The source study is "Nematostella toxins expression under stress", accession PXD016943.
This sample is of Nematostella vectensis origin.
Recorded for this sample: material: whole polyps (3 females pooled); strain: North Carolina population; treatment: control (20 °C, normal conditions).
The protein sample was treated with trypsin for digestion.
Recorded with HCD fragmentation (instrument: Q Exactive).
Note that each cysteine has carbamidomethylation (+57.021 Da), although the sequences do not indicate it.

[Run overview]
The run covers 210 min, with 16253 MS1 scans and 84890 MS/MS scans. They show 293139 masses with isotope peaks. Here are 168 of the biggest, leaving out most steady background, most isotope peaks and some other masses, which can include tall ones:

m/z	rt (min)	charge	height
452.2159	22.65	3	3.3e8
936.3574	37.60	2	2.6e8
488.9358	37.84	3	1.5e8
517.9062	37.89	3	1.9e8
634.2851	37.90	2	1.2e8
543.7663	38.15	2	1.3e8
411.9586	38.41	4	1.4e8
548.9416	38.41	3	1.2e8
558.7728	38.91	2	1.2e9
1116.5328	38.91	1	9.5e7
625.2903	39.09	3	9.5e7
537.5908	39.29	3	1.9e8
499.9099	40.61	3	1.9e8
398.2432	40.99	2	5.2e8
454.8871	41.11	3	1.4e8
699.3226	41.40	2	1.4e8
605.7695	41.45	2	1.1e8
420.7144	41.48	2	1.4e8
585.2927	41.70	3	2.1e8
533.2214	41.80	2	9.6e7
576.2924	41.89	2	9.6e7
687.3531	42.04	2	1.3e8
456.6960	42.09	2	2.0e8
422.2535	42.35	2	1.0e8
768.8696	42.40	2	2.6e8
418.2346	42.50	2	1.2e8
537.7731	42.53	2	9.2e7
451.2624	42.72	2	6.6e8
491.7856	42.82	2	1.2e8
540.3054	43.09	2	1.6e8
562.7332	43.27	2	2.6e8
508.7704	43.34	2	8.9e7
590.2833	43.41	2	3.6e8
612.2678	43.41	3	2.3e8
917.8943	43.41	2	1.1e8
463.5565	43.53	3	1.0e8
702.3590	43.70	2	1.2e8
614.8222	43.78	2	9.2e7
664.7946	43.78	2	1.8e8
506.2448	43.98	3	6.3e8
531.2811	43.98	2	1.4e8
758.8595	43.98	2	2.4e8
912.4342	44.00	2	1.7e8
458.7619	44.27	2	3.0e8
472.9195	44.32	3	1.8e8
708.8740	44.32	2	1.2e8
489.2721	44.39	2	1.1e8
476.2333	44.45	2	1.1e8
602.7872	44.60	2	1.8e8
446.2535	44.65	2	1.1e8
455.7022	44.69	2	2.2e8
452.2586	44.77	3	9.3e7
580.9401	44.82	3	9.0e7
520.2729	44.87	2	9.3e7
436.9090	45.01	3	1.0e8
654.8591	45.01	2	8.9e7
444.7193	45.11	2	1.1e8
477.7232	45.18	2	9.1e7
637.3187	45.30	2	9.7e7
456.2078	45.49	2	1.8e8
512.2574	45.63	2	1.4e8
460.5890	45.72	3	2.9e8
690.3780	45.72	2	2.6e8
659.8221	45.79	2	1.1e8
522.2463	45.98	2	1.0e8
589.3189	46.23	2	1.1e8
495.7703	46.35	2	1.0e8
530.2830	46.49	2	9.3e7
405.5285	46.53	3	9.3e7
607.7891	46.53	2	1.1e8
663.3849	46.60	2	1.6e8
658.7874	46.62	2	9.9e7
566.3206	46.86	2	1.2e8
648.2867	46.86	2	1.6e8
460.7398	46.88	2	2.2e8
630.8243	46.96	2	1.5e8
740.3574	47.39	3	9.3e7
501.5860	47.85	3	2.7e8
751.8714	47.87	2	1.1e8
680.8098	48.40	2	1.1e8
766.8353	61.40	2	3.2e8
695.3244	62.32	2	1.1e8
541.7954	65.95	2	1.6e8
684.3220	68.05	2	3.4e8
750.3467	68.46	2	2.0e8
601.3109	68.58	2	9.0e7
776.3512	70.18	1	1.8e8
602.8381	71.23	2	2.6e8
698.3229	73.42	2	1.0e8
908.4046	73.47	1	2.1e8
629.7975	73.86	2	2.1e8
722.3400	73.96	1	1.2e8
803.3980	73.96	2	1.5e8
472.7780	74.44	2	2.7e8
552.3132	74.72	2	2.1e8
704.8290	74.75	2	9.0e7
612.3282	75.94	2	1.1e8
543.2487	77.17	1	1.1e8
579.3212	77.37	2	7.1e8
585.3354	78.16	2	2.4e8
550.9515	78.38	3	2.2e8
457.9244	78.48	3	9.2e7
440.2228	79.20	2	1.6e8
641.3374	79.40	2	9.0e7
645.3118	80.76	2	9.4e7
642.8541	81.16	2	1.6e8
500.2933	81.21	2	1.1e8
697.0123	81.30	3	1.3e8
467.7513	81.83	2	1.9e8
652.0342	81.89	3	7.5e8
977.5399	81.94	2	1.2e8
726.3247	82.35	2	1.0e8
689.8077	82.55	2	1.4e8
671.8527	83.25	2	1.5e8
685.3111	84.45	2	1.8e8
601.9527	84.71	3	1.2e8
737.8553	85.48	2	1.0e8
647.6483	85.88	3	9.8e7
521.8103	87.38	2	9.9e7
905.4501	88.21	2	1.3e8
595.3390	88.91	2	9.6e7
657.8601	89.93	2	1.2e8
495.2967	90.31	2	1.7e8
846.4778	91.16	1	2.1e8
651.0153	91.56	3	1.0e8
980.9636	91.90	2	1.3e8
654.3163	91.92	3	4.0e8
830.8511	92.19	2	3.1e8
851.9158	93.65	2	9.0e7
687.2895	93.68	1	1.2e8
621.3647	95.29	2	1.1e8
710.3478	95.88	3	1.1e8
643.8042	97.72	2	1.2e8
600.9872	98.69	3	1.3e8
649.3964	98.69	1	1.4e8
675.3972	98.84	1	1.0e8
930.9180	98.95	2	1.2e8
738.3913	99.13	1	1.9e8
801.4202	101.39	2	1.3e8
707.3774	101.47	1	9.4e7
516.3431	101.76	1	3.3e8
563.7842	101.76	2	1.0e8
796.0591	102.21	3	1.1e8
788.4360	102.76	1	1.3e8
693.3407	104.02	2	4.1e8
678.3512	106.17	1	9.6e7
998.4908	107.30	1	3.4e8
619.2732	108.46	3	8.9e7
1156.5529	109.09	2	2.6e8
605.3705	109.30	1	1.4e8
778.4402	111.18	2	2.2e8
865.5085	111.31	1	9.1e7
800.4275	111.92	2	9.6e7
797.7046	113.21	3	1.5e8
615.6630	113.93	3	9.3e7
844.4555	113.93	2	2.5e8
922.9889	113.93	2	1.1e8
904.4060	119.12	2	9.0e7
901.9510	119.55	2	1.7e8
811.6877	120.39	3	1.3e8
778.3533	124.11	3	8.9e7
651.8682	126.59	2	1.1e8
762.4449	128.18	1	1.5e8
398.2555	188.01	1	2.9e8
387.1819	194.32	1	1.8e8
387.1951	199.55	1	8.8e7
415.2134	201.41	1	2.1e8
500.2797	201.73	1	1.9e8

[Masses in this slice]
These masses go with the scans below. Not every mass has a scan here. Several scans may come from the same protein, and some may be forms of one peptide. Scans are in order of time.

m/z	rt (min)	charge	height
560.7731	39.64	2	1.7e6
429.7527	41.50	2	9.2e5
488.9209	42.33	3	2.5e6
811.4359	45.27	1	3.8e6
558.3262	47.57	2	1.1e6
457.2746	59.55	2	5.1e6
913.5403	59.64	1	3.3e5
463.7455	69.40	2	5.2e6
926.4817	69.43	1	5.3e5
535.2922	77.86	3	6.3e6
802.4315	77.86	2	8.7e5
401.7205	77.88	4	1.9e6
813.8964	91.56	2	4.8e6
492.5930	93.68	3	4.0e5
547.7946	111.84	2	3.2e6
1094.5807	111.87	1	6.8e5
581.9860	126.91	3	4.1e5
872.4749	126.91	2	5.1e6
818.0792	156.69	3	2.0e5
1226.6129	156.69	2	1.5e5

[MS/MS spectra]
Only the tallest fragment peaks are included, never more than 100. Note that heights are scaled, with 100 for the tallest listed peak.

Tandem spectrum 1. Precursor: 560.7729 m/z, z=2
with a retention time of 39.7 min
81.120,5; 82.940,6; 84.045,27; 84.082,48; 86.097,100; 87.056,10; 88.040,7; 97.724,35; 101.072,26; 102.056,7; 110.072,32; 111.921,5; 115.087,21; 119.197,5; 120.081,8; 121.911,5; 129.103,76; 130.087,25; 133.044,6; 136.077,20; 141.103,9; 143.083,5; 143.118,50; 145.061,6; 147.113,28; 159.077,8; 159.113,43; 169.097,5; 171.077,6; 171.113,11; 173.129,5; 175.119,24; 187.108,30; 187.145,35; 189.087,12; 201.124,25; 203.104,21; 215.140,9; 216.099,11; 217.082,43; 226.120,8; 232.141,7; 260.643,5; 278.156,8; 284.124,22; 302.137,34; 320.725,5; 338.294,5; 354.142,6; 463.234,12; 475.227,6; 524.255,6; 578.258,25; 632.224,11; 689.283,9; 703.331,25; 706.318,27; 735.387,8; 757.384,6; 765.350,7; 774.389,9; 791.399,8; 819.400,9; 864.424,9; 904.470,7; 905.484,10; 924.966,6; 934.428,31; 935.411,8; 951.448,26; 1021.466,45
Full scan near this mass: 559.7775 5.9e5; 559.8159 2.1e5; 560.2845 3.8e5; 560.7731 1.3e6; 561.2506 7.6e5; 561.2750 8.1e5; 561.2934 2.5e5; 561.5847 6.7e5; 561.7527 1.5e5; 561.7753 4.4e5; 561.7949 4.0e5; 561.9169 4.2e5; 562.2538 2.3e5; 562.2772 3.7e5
Peptide call: VSDLQDGQMK (confident)
Protein: Rieske domain-containing protein (NEMVEDRAFT_v1g86396, A7RMA2)
Annotated peaks: 84.045 -> imm Q-NH3, 84.082 -> imm K-NH3, 86.097 -> imm L/I, 88.040 -> imm D, 101.072 -> imm Q, 129.103 -> y1-H2O, 130.087 -> y1-NH3, 147.113 -> y1, 159.113 -> a2, 169.097 -> b2-H2O, 187.108 -> b2, 278.156 -> y2, 284.124 -> b3-H2O, 302.137 -> b3, 463.234 -> y4, 578.258 -> y5, 689.283 -> y6-NH3, 706.318 -> y6, 819.400 -> y7, 934.428 -> y8, 1021.466 -> y9

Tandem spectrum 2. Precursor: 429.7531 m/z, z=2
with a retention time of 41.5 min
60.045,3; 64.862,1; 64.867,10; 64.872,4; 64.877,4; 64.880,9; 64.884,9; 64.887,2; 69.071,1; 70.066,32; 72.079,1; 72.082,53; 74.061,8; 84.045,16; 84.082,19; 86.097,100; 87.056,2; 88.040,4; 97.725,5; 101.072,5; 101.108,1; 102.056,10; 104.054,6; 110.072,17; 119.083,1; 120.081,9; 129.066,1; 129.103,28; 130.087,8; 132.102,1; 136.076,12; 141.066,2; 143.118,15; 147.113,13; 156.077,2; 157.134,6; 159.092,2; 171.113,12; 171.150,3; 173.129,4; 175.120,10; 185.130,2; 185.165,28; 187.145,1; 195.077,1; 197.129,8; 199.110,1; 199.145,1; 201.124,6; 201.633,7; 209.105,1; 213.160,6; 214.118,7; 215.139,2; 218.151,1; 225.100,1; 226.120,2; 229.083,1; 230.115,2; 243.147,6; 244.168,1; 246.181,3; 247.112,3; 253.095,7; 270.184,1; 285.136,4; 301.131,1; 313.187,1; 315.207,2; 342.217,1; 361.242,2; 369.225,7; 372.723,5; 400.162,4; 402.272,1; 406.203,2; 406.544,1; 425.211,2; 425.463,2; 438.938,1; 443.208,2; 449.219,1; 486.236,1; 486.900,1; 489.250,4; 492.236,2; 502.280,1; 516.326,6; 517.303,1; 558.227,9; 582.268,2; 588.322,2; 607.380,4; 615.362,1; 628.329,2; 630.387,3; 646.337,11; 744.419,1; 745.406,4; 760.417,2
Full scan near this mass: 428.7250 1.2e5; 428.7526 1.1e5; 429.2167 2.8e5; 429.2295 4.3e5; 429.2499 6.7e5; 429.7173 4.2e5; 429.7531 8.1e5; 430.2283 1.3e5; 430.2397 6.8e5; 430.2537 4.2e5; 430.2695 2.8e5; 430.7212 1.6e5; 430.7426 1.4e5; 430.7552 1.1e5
Peptide call: LVEDGVVK (fairly confident)
Protein: Peroxiredoxin-5 (NEMVEDRAFT_v1g211830, A7SG98)
Annotated peaks: 72.082 -> imm V, 84.045 -> imm E-H2O, 84.082 -> imm K-NH3, 86.097 -> imm L/I, 88.040 -> imm D, 101.108 -> imm K, 102.056 -> imm E, 129.103 -> y1-H2O, 130.087 -> y1-NH3, 147.113 -> y1, 185.165 -> a2, 213.160 -> b2, 246.181 -> y2, 402.272 -> y4, 517.303 -> y5, 628.329 -> y6-H2O, 646.337 -> y6, 745.406 -> y7

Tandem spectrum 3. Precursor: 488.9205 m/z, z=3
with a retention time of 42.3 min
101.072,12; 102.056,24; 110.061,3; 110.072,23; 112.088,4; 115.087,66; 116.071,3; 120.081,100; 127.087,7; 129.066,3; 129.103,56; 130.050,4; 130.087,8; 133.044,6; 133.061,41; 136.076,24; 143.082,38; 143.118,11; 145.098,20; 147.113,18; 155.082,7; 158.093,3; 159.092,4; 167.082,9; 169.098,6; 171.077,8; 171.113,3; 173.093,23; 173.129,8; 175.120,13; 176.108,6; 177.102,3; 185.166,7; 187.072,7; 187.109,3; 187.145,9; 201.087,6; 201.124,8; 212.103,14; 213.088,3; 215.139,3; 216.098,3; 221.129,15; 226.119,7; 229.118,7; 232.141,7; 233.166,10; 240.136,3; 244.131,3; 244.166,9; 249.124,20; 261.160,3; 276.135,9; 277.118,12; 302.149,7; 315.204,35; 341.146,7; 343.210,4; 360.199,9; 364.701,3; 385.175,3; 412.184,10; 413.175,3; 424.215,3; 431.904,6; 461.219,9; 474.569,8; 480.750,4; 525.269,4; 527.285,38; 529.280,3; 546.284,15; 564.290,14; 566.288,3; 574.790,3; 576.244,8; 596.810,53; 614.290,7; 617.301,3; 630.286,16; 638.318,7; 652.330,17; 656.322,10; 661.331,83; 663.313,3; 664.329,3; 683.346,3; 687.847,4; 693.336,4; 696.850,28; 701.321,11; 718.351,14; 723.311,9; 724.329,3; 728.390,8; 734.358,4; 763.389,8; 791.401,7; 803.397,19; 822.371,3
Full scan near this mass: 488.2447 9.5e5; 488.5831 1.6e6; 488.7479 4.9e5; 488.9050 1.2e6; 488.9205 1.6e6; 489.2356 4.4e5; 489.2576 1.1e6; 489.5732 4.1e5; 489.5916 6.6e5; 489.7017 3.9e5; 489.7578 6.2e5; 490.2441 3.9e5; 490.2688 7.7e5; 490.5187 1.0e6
Peptide call: AAETLREEGFQGR picked at isotope +1 (confident)
Protein: Rieske domain-containing protein (NEMVEDRAFT_v1g86396, A7RMA2)
Annotated peaks: 101.072 -> imm Q, 102.056 -> imm E, 112.088 -> imm R-NH3, 115.087 -> a2, 120.081 -> imm F, 143.082 -> b2, 158.093 -> y1-NH3, 175.120 -> y1, 232.141 -> y2, 244.131 -> a3, 360.199 -> y3, 546.284 -> y9 2+, 564.290 -> y5, 596.810 -> y10 2+, 652.330 -> y11-H2O 2+, 661.331 -> y11 2+, 687.847 -> y12-H2O 2+, 693.336 -> y6, 696.850 -> y12 2+, 822.371 -> y7

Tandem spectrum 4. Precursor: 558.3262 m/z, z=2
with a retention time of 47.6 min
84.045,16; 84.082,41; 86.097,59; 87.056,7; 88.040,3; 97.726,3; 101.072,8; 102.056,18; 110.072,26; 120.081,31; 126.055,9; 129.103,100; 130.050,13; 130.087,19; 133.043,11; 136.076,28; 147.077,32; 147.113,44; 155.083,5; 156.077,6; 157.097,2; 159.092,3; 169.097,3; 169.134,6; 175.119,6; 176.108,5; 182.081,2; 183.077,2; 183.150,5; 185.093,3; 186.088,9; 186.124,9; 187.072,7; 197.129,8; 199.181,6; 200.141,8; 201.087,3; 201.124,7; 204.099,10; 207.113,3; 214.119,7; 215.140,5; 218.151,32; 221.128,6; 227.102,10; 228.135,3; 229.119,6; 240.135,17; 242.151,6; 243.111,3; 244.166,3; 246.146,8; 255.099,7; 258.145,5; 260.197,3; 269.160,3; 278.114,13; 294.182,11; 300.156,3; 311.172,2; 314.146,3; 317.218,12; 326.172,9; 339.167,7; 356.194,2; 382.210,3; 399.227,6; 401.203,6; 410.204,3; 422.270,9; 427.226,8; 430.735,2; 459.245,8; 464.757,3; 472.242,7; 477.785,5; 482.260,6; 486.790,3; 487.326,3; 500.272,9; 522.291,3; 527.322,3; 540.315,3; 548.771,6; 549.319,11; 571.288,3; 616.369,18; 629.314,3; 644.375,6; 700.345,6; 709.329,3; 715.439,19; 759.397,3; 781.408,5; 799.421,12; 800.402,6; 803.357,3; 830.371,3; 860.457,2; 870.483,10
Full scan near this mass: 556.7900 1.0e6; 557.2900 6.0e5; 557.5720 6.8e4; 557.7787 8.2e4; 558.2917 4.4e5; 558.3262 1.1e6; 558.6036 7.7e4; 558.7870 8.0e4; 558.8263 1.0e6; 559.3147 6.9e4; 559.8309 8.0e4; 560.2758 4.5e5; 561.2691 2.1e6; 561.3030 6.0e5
Peptide call: [Acetyl]-TEKVEAVVAK (fairly confident)
Protein: Rieske domain-containing protein (NEMVEDRAFT_v1g86396, A7RMA2)
Annotated peaks: 84.045 -> imm E-H2O, 84.082 -> imm K-NH3, 102.056 -> imm E, 129.103 -> y1-H2O, 130.087 -> y1-NH3, 147.113 -> y1, 200.141 -> y2-H2O, 201.124 -> y2-NH3, 218.151 -> y2, 244.166 -> y5 2+, 255.099 -> b2-H2O, 300.156 -> internal-VEA, 317.218 -> y3, 399.227 -> internal-VEAV, 401.203 -> b3, 422.270 -> y8 2+, 477.785 -> y9-H2O 2+, 482.260 -> b4-H2O, 486.790 -> y9 2+, 487.326 -> y5, 500.272 -> b4, 549.319 -> precursor-H2O 2+, 616.369 -> y6, 629.314 -> b5, 700.345 -> b6, 715.439 -> y7, 781.408 -> b7-H2O, 799.421 -> b7

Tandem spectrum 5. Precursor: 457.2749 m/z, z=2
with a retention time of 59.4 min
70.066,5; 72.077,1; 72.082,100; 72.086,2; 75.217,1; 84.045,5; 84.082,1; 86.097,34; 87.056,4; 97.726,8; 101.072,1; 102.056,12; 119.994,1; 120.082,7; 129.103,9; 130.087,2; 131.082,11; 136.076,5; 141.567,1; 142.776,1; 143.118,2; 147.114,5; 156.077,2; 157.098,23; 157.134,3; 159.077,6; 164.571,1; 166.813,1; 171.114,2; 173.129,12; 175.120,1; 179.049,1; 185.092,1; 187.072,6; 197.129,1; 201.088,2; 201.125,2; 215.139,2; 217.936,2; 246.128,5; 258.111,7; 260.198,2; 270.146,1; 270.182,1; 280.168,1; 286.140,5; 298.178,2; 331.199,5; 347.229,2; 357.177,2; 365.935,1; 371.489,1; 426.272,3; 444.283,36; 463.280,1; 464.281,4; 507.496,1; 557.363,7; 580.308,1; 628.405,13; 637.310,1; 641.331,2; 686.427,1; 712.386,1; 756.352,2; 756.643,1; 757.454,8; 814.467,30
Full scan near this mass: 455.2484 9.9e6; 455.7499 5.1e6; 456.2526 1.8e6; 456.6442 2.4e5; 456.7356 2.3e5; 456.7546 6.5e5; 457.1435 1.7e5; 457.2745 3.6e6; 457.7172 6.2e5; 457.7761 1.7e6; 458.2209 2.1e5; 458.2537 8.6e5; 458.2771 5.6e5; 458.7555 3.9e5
Peptide call: VGEALPSIK (confident)
Protein: Peroxiredoxin-5 (NEMVEDRAFT_v1g211830, A7SG98)
Annotated peaks: 70.066 -> imm P, 72.082 -> imm V, 84.045 -> imm E-H2O, 84.082 -> imm K-NH3, 86.097 -> imm L/I, 102.056 -> imm E, 129.103 -> a2, 130.087 -> y1-NH3, 147.114 -> y1, 157.098 -> b2, 159.077 -> internal-GE-CO, 173.129 -> internal-SI-CO, 185.092 -> internal-PS, 187.072 -> internal-GE, 201.088 -> internal-EA, 201.125 -> internal-SI, 258.111 -> internal-GEA, 260.198 -> y2, 270.182 -> y5-H2O 2+, 280.168 -> internal-LPS-H2O, 286.140 -> b3, 298.178 -> internal-LPS, 347.229 -> y3, 357.177 -> b4, 426.272 -> y4-H2O, 444.283 -> y4, 557.363 -> y5, 628.405 -> y6, 757.454 -> y7, 814.467 -> y8

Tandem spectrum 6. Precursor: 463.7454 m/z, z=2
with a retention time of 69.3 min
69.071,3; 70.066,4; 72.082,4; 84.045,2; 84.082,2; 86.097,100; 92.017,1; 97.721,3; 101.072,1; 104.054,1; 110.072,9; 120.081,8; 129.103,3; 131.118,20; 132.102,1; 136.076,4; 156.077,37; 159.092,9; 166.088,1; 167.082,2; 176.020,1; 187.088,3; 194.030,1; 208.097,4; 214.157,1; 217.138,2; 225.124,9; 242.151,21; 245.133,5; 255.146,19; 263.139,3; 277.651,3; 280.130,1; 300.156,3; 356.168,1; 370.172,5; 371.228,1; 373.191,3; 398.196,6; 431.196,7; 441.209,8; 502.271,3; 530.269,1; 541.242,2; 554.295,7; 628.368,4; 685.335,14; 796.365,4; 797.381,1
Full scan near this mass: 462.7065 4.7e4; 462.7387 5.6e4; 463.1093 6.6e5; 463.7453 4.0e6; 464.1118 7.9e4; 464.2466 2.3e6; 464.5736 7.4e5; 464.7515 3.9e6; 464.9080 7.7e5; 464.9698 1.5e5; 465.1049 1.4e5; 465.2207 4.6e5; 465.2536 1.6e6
Peptide call: IQMLADVH (confident)
Protein: Peroxiredoxin-5 (NEMVEDRAFT_v1g211830, A7SG98)
Annotated peaks: 72.082 -> imm V, 84.045 -> imm Q-NH3, 86.097 -> imm L/I, 101.072 -> imm Q, 104.054 -> imm M, 110.072 -> imm H, 156.077 -> y1, 214.157 -> a2, 217.138 -> internal-ML-CO, 225.124 -> b2-NH3, 242.151 -> b2, 245.133 -> internal-ML, 255.146 -> y2, 277.651 -> y5 2+, 300.156 -> internal-LAD, 356.168 -> b3-NH3, 370.172 -> y3, 373.191 -> b3, 398.196 -> y7-H2O 2+, 431.196 -> internal-MLAD, 441.209 -> y4, 554.295 -> y5, 685.335 -> y6, 796.365 -> y7-NH3

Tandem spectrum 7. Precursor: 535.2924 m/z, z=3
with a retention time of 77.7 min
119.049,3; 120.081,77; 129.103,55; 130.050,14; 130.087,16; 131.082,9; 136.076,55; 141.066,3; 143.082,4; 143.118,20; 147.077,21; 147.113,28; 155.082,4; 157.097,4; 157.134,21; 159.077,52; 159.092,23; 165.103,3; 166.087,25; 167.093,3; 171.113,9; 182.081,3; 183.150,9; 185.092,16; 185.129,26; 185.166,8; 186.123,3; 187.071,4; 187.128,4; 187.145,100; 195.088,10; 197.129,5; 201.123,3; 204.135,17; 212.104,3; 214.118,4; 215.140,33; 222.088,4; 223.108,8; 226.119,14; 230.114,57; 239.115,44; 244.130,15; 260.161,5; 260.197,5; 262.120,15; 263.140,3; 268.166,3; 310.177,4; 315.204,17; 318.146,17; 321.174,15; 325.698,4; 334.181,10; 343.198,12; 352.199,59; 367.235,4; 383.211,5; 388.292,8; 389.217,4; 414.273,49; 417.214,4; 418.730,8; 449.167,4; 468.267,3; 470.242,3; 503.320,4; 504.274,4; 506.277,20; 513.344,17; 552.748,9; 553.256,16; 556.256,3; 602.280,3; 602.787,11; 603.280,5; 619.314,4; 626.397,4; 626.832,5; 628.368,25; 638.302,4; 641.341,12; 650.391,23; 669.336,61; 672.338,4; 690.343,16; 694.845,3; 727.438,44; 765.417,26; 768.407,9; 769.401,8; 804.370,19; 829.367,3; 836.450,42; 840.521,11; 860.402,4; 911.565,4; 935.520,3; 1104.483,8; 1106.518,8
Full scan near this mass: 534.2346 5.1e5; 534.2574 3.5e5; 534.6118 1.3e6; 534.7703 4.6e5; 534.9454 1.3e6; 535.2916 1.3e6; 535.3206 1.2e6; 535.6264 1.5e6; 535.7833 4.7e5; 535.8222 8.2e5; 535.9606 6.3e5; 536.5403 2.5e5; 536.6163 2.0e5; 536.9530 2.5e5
Peptide call: THLPGYVADFDKIK (confident)
Protein: Peroxiredoxin-5 (NEMVEDRAFT_v1g211830, A7SG98)
Annotated peaks: 120.081 -> imm F, 129.103 -> y1-H2O, 130.087 -> y1-NH3, 136.076 -> imm Y, 147.113 -> y1, 239.115 -> b2, 260.197 -> y2, 268.166 -> internal-LPG, 318.146 -> internal-PGY, 325.698 -> y5 2+, 352.199 -> b3, 383.211 -> y6 2+, 388.292 -> y3, 417.214 -> internal-PGYV, 418.730 -> y7 2+, 449.167 -> internal-ADFD, 468.267 -> y8 2+, 503.320 -> y4, 506.277 -> b5, 603.280 -> internal-PGYVAD, 626.832 -> y11 2+, 641.341 -> a6, 650.391 -> y5, 669.336 -> b6, 765.417 -> y6, 768.407 -> b7, 836.450 -> y7, 935.520 -> y8

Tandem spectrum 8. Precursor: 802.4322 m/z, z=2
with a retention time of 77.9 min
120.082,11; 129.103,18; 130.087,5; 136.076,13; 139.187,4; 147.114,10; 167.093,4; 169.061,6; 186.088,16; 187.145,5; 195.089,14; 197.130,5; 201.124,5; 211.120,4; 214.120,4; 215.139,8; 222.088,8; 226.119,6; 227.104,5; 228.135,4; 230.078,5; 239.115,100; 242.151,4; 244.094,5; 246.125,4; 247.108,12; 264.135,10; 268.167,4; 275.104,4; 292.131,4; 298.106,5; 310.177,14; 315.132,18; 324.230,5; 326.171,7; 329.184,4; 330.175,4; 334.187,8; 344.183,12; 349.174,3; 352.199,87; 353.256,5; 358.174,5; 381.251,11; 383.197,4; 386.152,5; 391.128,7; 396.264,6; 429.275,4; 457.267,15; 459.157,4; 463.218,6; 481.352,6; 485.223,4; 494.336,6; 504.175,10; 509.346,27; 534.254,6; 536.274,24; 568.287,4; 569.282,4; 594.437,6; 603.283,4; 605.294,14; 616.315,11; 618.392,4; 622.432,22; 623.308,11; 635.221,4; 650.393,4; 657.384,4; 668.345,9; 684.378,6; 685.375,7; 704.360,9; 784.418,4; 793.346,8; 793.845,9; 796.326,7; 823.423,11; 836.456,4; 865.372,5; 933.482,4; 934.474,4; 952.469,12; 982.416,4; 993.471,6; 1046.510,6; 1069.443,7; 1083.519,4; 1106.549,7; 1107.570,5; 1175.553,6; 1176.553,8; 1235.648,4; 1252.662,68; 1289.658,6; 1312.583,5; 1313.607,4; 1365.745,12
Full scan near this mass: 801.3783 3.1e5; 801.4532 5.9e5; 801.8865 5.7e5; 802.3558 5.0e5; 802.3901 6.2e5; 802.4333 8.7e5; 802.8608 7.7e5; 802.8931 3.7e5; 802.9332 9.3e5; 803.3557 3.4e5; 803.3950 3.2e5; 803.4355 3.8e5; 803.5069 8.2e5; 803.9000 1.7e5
The same neutral mass as scan 7, at another charge and at about the same time. The peaks in common include that scan's b2, b3, y1, y5 and y7.
Peptide call: THLPGYVADFDKIK (fairly confident)
Protein: Peroxiredoxin-5 (NEMVEDRAFT_v1g211830, A7SG98)
Annotated peaks: 120.082 -> imm F, 129.103 -> y1-H2O, 130.087 -> y1-NH3, 136.076 -> imm Y, 147.114 -> y1, 211.120 -> a2, 239.115 -> b2, 268.167 -> internal-LPG, 334.187 -> b3-H2O, 352.199 -> b3, 603.283 -> internal-PGYVAD, 650.393 -> y5, 836.456 -> y7, 1252.662 -> y11, 1365.745 -> y12

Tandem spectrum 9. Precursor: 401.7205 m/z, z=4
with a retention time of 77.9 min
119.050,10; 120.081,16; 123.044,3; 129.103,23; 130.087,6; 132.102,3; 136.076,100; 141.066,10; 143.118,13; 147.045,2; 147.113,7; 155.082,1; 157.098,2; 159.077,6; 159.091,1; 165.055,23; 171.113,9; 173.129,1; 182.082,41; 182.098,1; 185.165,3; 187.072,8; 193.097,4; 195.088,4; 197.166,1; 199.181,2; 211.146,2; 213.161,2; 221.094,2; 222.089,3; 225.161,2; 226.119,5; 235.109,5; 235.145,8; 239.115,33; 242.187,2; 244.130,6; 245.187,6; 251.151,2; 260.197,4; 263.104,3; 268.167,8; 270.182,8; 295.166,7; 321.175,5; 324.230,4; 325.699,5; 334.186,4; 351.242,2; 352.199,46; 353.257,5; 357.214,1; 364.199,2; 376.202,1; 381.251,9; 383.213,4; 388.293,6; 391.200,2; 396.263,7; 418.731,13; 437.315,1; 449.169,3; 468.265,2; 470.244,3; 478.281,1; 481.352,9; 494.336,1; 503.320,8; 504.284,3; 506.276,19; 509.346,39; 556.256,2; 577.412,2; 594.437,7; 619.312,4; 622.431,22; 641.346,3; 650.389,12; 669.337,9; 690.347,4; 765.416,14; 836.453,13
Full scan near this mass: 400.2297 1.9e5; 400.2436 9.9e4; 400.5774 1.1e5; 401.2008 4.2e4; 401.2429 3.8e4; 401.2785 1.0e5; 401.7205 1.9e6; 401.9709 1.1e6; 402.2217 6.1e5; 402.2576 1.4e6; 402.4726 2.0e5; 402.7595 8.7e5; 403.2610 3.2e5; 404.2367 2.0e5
The same neutral mass as scan 7, at another charge and at about the same time. Shared peaks include that scan's y4, y5, y5 2+, y6, y6 2+, y7, y7 2+ and y8 2+.
Peptide call: THLPGYVADFDKIK (confident)
Protein: Peroxiredoxin-5 (NEMVEDRAFT_v1g211830, A7SG98)
Annotated peaks: 120.081 -> imm F, 129.103 -> y1-H2O, 130.087 -> y1-NH3, 136.076 -> imm Y, 143.118 -> internal-VA-CO, 147.113 -> y1, 155.082 -> internal-PG, 159.077 -> internal-AD-CO, 171.113 -> internal-VA, 187.072 -> internal-AD, 193.097 -> internal-GY-CO, 211.146 -> internal-LP, 221.094 -> internal-GY, 235.109 -> internal-DF-CO, 239.115 -> b2, 242.187 -> y2-H2O, 244.130 -> internal-DK, 251.151 -> internal-HL, 260.197 -> y2, 263.104 -> internal-DF, 268.167 -> internal-LPG, 325.699 -> y5 2+, 334.186 -> b3-H2O, 352.199 -> b3, 357.214 -> internal-DKI, 383.213 -> y6 2+, 388.293 -> y3, 391.200 -> internal-FDK, 418.731 -> y7 2+, 449.169 -> internal-ADFD, 468.265 -> y8 2+, 478.281 -> a5, 503.320 -> y4, 504.284 -> internal-FDKI, 506.276 -> b5, 641.346 -> a6, 650.389 -> y5, 669.337 -> b6, 765.416 -> y6, 836.453 -> y7

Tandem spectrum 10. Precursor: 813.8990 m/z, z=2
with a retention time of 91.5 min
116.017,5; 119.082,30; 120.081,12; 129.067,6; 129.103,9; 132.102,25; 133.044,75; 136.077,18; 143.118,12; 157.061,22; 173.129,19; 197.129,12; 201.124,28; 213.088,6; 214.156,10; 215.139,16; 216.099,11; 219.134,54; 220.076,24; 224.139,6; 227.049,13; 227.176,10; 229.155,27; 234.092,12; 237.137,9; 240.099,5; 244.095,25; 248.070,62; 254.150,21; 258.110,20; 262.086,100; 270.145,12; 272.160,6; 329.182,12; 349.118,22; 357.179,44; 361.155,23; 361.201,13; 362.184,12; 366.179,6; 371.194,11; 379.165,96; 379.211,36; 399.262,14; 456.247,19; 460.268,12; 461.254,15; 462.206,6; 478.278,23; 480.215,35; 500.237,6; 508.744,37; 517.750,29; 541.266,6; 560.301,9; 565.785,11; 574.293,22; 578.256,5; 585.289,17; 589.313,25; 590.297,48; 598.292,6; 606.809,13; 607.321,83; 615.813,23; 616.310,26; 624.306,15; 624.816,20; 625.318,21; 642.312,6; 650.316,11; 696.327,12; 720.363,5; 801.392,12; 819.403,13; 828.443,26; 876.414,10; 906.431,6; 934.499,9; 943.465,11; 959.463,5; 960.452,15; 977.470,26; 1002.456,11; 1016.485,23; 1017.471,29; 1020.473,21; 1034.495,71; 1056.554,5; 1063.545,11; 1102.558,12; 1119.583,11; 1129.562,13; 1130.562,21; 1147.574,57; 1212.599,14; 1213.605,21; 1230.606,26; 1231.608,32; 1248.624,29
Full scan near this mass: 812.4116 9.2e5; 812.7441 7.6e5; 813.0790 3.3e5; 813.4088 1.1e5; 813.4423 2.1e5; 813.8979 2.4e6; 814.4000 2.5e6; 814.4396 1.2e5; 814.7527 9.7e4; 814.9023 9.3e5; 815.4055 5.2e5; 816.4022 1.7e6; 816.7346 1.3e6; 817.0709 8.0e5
Peptide call: QLHVEPDGTGLTCSL (confident)
Protein: Peroxiredoxin-5 (NEMVEDRAFT_v1g211830, A7SG98)
Annotated peaks: 132.102 -> y1, 133.044 -> imm C(cam), 197.129 -> internal-LT-H2O, 201.124 -> y2-H2O, 213.088 -> internal-PD, 214.156 -> a2, 215.139 -> internal-LT, 216.099 -> internal-GTG, 219.134 -> y2, 220.076 -> internal-CS-CO, 224.139 -> b2-H2O, 234.092 -> internal-TC-CO, 237.137 -> internal-HV, 248.070 -> internal-CS, 254.150 -> internal-TGL-H2O, 262.086 -> internal-TC, 272.160 -> internal-TGL, 329.182 -> internal-GTGL, 349.118 -> internal-TCS, 361.155 -> y3-H2O, 361.201 -> b3-H2O, 362.184 -> b3-NH3, 366.179 -> internal-HVE, 379.165 -> y3, 379.211 -> b3, 460.268 -> b4-H2O, 461.254 -> b4-NH3, 462.206 -> y4-H2O, 478.278 -> b4, 480.215 -> y4, 508.744 -> b10-H2O 2+, 517.750 -> b10 2+, 541.266 -> internal-PDGTGL, 565.785 -> b11-NH3 2+, 574.293 -> b11 2+, 589.313 -> b5-H2O, 590.297 -> b5-NH3, 607.321 -> b5, 615.813 -> b12-H2O 2+, 616.310 -> b12-NH3 2+, 624.816 -> b12 2+, 625.318 -> b12 2+ iso1, 650.316 -> y6, 696.327 -> b13-NH3 2+, 801.392 -> b7-H2O, 819.403 -> b7, 876.414 -> b8, 959.463 -> b9-H2O, 960.452 -> b9-NH3, 977.470 -> b9, 1002.456 -> y10-H2O, 1016.485 -> b10-H2O, 1017.471 -> b10-NH3, 1020.473 -> y10, 1034.495 -> b10, 1119.583 -> a11, 1129.562 -> b11-H2O, 1130.562 -> b11-NH3, 1147.574 -> b11, 1230.606 -> b12-H2O, 1231.608 -> b12-NH3, 1248.624 -> b12

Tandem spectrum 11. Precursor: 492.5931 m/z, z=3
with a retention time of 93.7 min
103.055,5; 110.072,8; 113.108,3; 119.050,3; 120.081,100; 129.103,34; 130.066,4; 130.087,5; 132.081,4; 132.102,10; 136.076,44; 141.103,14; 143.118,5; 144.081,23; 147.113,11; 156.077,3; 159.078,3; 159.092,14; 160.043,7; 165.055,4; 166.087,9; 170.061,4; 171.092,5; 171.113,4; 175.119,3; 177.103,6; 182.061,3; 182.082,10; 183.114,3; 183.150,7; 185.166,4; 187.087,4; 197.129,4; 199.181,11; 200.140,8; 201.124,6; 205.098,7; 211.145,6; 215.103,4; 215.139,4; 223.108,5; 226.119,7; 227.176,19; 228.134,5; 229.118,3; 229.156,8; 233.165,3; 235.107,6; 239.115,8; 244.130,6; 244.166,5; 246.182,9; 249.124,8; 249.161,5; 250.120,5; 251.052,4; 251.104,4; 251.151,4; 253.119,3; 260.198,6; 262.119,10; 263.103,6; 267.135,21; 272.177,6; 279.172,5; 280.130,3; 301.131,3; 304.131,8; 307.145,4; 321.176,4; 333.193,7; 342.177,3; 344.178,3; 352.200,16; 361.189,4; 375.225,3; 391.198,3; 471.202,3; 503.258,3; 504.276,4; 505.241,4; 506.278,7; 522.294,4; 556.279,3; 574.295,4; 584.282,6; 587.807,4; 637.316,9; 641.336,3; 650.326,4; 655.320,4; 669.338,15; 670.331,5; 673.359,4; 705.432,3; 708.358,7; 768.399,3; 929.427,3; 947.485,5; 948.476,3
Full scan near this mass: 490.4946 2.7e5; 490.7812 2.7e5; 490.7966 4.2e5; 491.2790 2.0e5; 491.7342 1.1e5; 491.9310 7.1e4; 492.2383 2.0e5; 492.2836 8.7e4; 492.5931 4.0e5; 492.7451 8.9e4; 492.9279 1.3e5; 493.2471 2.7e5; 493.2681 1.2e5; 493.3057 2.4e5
Compared with scan 8, the neutral mass is about 128.09 Da lighter. The peaks in common include that scan's b2 and b3. Moved by the same mass: that scan's y5 to 522.294 (y4 here), y7 to 708.358 (y6 here).
Peptide call: THLPGYVADFDKI (confident)
Protein: Peroxiredoxin-5 (NEMVEDRAFT_v1g211830, A7SG98)
Annotated peaks: 110.072 -> imm H, 120.081 -> imm F, 132.102 -> y1, 136.076 -> imm Y, 239.115 -> b2, 260.198 -> y2, 352.200 -> b3, 375.225 -> y3, 391.198 -> internal-FDK, 506.278 -> b5, 522.294 -> y4, 637.316 -> y5, 669.338 -> b6, 708.358 -> y6, 768.399 -> b7

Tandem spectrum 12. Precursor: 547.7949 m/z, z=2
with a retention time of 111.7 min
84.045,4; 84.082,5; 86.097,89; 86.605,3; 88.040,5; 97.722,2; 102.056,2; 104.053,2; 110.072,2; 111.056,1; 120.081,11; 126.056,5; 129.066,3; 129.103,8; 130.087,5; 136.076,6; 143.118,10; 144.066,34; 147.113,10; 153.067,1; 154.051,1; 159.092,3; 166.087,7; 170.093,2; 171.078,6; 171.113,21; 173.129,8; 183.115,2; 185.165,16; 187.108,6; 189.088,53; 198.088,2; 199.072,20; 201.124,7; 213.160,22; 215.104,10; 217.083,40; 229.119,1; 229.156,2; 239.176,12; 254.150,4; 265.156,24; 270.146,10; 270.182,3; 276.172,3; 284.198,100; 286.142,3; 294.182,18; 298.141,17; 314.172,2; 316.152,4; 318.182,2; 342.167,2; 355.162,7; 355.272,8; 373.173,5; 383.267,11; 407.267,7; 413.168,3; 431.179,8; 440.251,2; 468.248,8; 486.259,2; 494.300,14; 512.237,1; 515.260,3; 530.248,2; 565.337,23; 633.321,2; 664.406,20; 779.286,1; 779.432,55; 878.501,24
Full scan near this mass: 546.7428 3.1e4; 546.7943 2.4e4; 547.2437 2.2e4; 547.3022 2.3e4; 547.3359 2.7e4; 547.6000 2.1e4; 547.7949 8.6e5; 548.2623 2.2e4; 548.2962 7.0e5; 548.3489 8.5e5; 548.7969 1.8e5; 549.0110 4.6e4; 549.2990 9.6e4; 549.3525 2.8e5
Peptide call: DTVDVASLFK (confident)
Protein: Peroxiredoxin-5 (NEMVEDRAFT_v1g211830, A7SG98)
Annotated peaks: 84.082 -> imm K-NH3, 86.097 -> imm L/I, 88.040 -> a1, 120.081 -> imm F, 129.103 -> y1-H2O, 130.087 -> y1-NH3, 143.118 -> internal-VA-CO, 147.113 -> y1, 171.113 -> internal-VA, 173.129 -> internal-TV-CO, 183.115 -> internal-TV-H2O, 187.108 -> internal-VD-CO, 189.088 -> a2, 199.072 -> b2-H2O, 201.124 -> internal-TV, 215.104 -> internal-VD, 217.083 -> b2, 276.172 -> y2-H2O, 286.142 -> internal-DVA, 294.182 -> y2, 298.141 -> b3-H2O, 314.172 -> internal-VDV, 316.152 -> b3, 373.173 -> internal-DVAS, 407.267 -> y3, 413.168 -> b4-H2O, 431.179 -> b4, 494.300 -> y4, 512.237 -> b5-H2O, 530.248 -> b5, 565.337 -> y5, 664.406 -> y6, 779.432 -> y7, 878.501 -> y8

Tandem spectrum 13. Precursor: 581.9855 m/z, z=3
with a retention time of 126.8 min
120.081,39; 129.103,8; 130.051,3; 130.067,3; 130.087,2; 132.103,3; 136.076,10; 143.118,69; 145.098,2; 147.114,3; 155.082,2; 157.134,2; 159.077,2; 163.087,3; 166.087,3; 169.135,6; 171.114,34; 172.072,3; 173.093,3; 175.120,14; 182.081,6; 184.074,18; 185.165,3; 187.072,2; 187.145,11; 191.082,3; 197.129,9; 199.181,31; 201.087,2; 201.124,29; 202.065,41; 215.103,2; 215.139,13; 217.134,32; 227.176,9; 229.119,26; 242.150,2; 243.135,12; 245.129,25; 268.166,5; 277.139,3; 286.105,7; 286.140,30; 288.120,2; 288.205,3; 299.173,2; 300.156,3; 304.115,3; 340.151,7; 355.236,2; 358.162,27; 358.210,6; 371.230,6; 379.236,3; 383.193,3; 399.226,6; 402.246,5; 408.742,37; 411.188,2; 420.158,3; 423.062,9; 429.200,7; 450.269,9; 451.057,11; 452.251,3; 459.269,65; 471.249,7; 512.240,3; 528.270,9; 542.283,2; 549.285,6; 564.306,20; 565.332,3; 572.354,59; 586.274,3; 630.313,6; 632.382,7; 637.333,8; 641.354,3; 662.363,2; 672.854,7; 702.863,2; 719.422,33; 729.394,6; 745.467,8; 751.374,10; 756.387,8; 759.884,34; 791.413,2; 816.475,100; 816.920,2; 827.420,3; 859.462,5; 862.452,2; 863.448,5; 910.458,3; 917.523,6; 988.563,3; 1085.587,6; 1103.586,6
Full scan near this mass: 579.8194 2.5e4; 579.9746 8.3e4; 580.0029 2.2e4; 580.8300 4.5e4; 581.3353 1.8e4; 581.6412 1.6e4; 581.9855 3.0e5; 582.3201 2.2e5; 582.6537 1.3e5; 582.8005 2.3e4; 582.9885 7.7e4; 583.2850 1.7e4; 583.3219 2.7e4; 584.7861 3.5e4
Peptide call: AVDLELDATPFLGNIR (confident)
Protein: Peroxiredoxin-5 (NEMVEDRAFT_v1g211830, A7SG98)
Annotated peaks: 120.081 -> imm F, 143.118 -> a2, 145.098 -> internal-AT-CO, 155.082 -> internal-AT-H2O, 159.077 -> internal-DA-CO, 171.114 -> b2, 172.072 -> internal-GN, 173.093 -> internal-AT, 175.120 -> y1, 187.072 -> internal-DA, 201.124 -> internal-DL-CO, 215.103 -> internal-VD, 215.139 -> internal-LE-CO, 217.134 -> internal-PF-CO, 229.119 -> internal-DL, 243.135 -> internal-LE, 245.129 -> internal-PF, 286.140 -> b3, 288.120 -> internal-DAT, 288.205 -> y2, 300.156 -> internal-LDA, 340.151 -> internal-DLE-H2O, 358.162 -> internal-DLE, 371.230 -> a4, 399.226 -> b4, 402.246 -> y3, 408.742 -> y7 2+, 429.200 -> internal-ELDA, 459.269 -> y4, 471.249 -> internal-DLEL, 528.270 -> b5, 572.354 -> y5, 641.354 -> b6, 719.422 -> y6, 756.387 -> b7, 816.475 -> y7, 827.420 -> b8, 910.458 -> b9-H2O, 917.523 -> y8, 988.563 -> y9, 1085.587 -> y10-H2O, 1103.586 -> y10

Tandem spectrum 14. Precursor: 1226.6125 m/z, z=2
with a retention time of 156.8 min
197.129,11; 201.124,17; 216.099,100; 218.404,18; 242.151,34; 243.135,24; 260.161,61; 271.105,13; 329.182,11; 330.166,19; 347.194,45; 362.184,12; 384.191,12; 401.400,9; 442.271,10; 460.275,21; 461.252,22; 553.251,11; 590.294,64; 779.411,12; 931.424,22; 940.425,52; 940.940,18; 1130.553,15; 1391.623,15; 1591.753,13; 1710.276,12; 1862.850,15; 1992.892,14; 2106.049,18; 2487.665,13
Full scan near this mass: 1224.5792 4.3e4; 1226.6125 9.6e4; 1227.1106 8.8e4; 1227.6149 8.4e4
Peptide call: [Gln->pyro-Glu]-QLHVEPDGTGLTCSLSNSILSQL (fairly confident)
Protein: Peroxiredoxin-5 (NEMVEDRAFT_v1g211830, A7SG98)
Annotated peaks: 197.129 -> a2, 201.124 -> internal-SL, 216.099 -> internal-SQ, 242.151 -> y2-H2O, 243.135 -> y2-NH3, 260.161 -> y2, 329.182 -> y3-H2O, 330.166 -> y3-NH3, 347.194 -> y3, 362.184 -> b3, 442.271 -> y4-H2O, 460.275 -> y4, 461.252 -> b4, 590.294 -> b5, 931.424 -> b18-H2O 2+, 940.425 -> b18 2+, 1130.553 -> b11, 1391.623 -> b13, 1591.753 -> b15

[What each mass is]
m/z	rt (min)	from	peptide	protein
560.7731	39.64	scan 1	VSDLQDGQMK	Rieske domain-containing protein (A7RMA2)
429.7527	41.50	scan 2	LVEDGVVK	Peroxiredoxin-5 (A7SG98)
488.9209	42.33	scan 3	AAETLREEGFQGR picked at isotope +1	Rieske domain-containing protein (A7RMA2)
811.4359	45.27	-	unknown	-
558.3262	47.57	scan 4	[Acetyl]-TEKVEAVVAK	Rieske domain-containing protein (A7RMA2)
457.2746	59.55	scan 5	VGEALPSIK	Peroxiredoxin-5 (A7SG98)
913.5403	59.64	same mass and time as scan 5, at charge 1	VGEALPSIK	Peroxiredoxin-5 (A7SG98)
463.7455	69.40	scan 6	IQMLADVH	Peroxiredoxin-5 (A7SG98)
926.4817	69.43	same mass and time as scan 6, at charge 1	IQMLADVH	Peroxiredoxin-5 (A7SG98)
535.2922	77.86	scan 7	THLPGYVADFDKIK	Peroxiredoxin-5 (A7SG98)
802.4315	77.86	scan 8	THLPGYVADFDKIK	Peroxiredoxin-5 (A7SG98)
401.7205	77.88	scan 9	THLPGYVADFDKIK	Peroxiredoxin-5 (A7SG98)
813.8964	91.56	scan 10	QLHVEPDGTGLTCSL	Peroxiredoxin-5 (A7SG98)
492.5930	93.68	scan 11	THLPGYVADFDKI	Peroxiredoxin-5 (A7SG98)
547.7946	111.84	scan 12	DTVDVASLFK	Peroxiredoxin-5 (A7SG98)
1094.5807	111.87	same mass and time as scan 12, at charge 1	DTVDVASLFK	Peroxiredoxin-5 (A7SG98)
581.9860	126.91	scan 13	AVDLELDATPFLGNIR	Peroxiredoxin-5 (A7SG98)
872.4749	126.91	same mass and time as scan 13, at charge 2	AVDLELDATPFLGNIR	Peroxiredoxin-5 (A7SG98)
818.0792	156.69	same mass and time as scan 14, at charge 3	[Gln->pyro-Glu]-QLHVEPDGTGLTCSLSNSILSQL	Peroxiredoxin-5 (A7SG98)
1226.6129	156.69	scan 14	[Gln->pyro-Glu]-QLHVEPDGTGLTCSLSNSILSQL	Peroxiredoxin-5 (A7SG98)

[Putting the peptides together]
- Scans 1, 3 and 4: 3 peptides of Rieske domain-containing protein (NEMVEDRAFT_v1g86396, A7RMA2). These scans cover residues 2-21 and 144-156 of its 509 residues.
- Scans 2, 5, 6, 7, 8, 9, 10, 11, 12, 13 and 14: 9 peptides of Peroxiredoxin-5 (NEMVEDRAFT_v1g211830, A7SG98). These scans cover residues 5-13, 21-30, 50-63, 94-101, 107-122 and 129-159 of its 159 residues.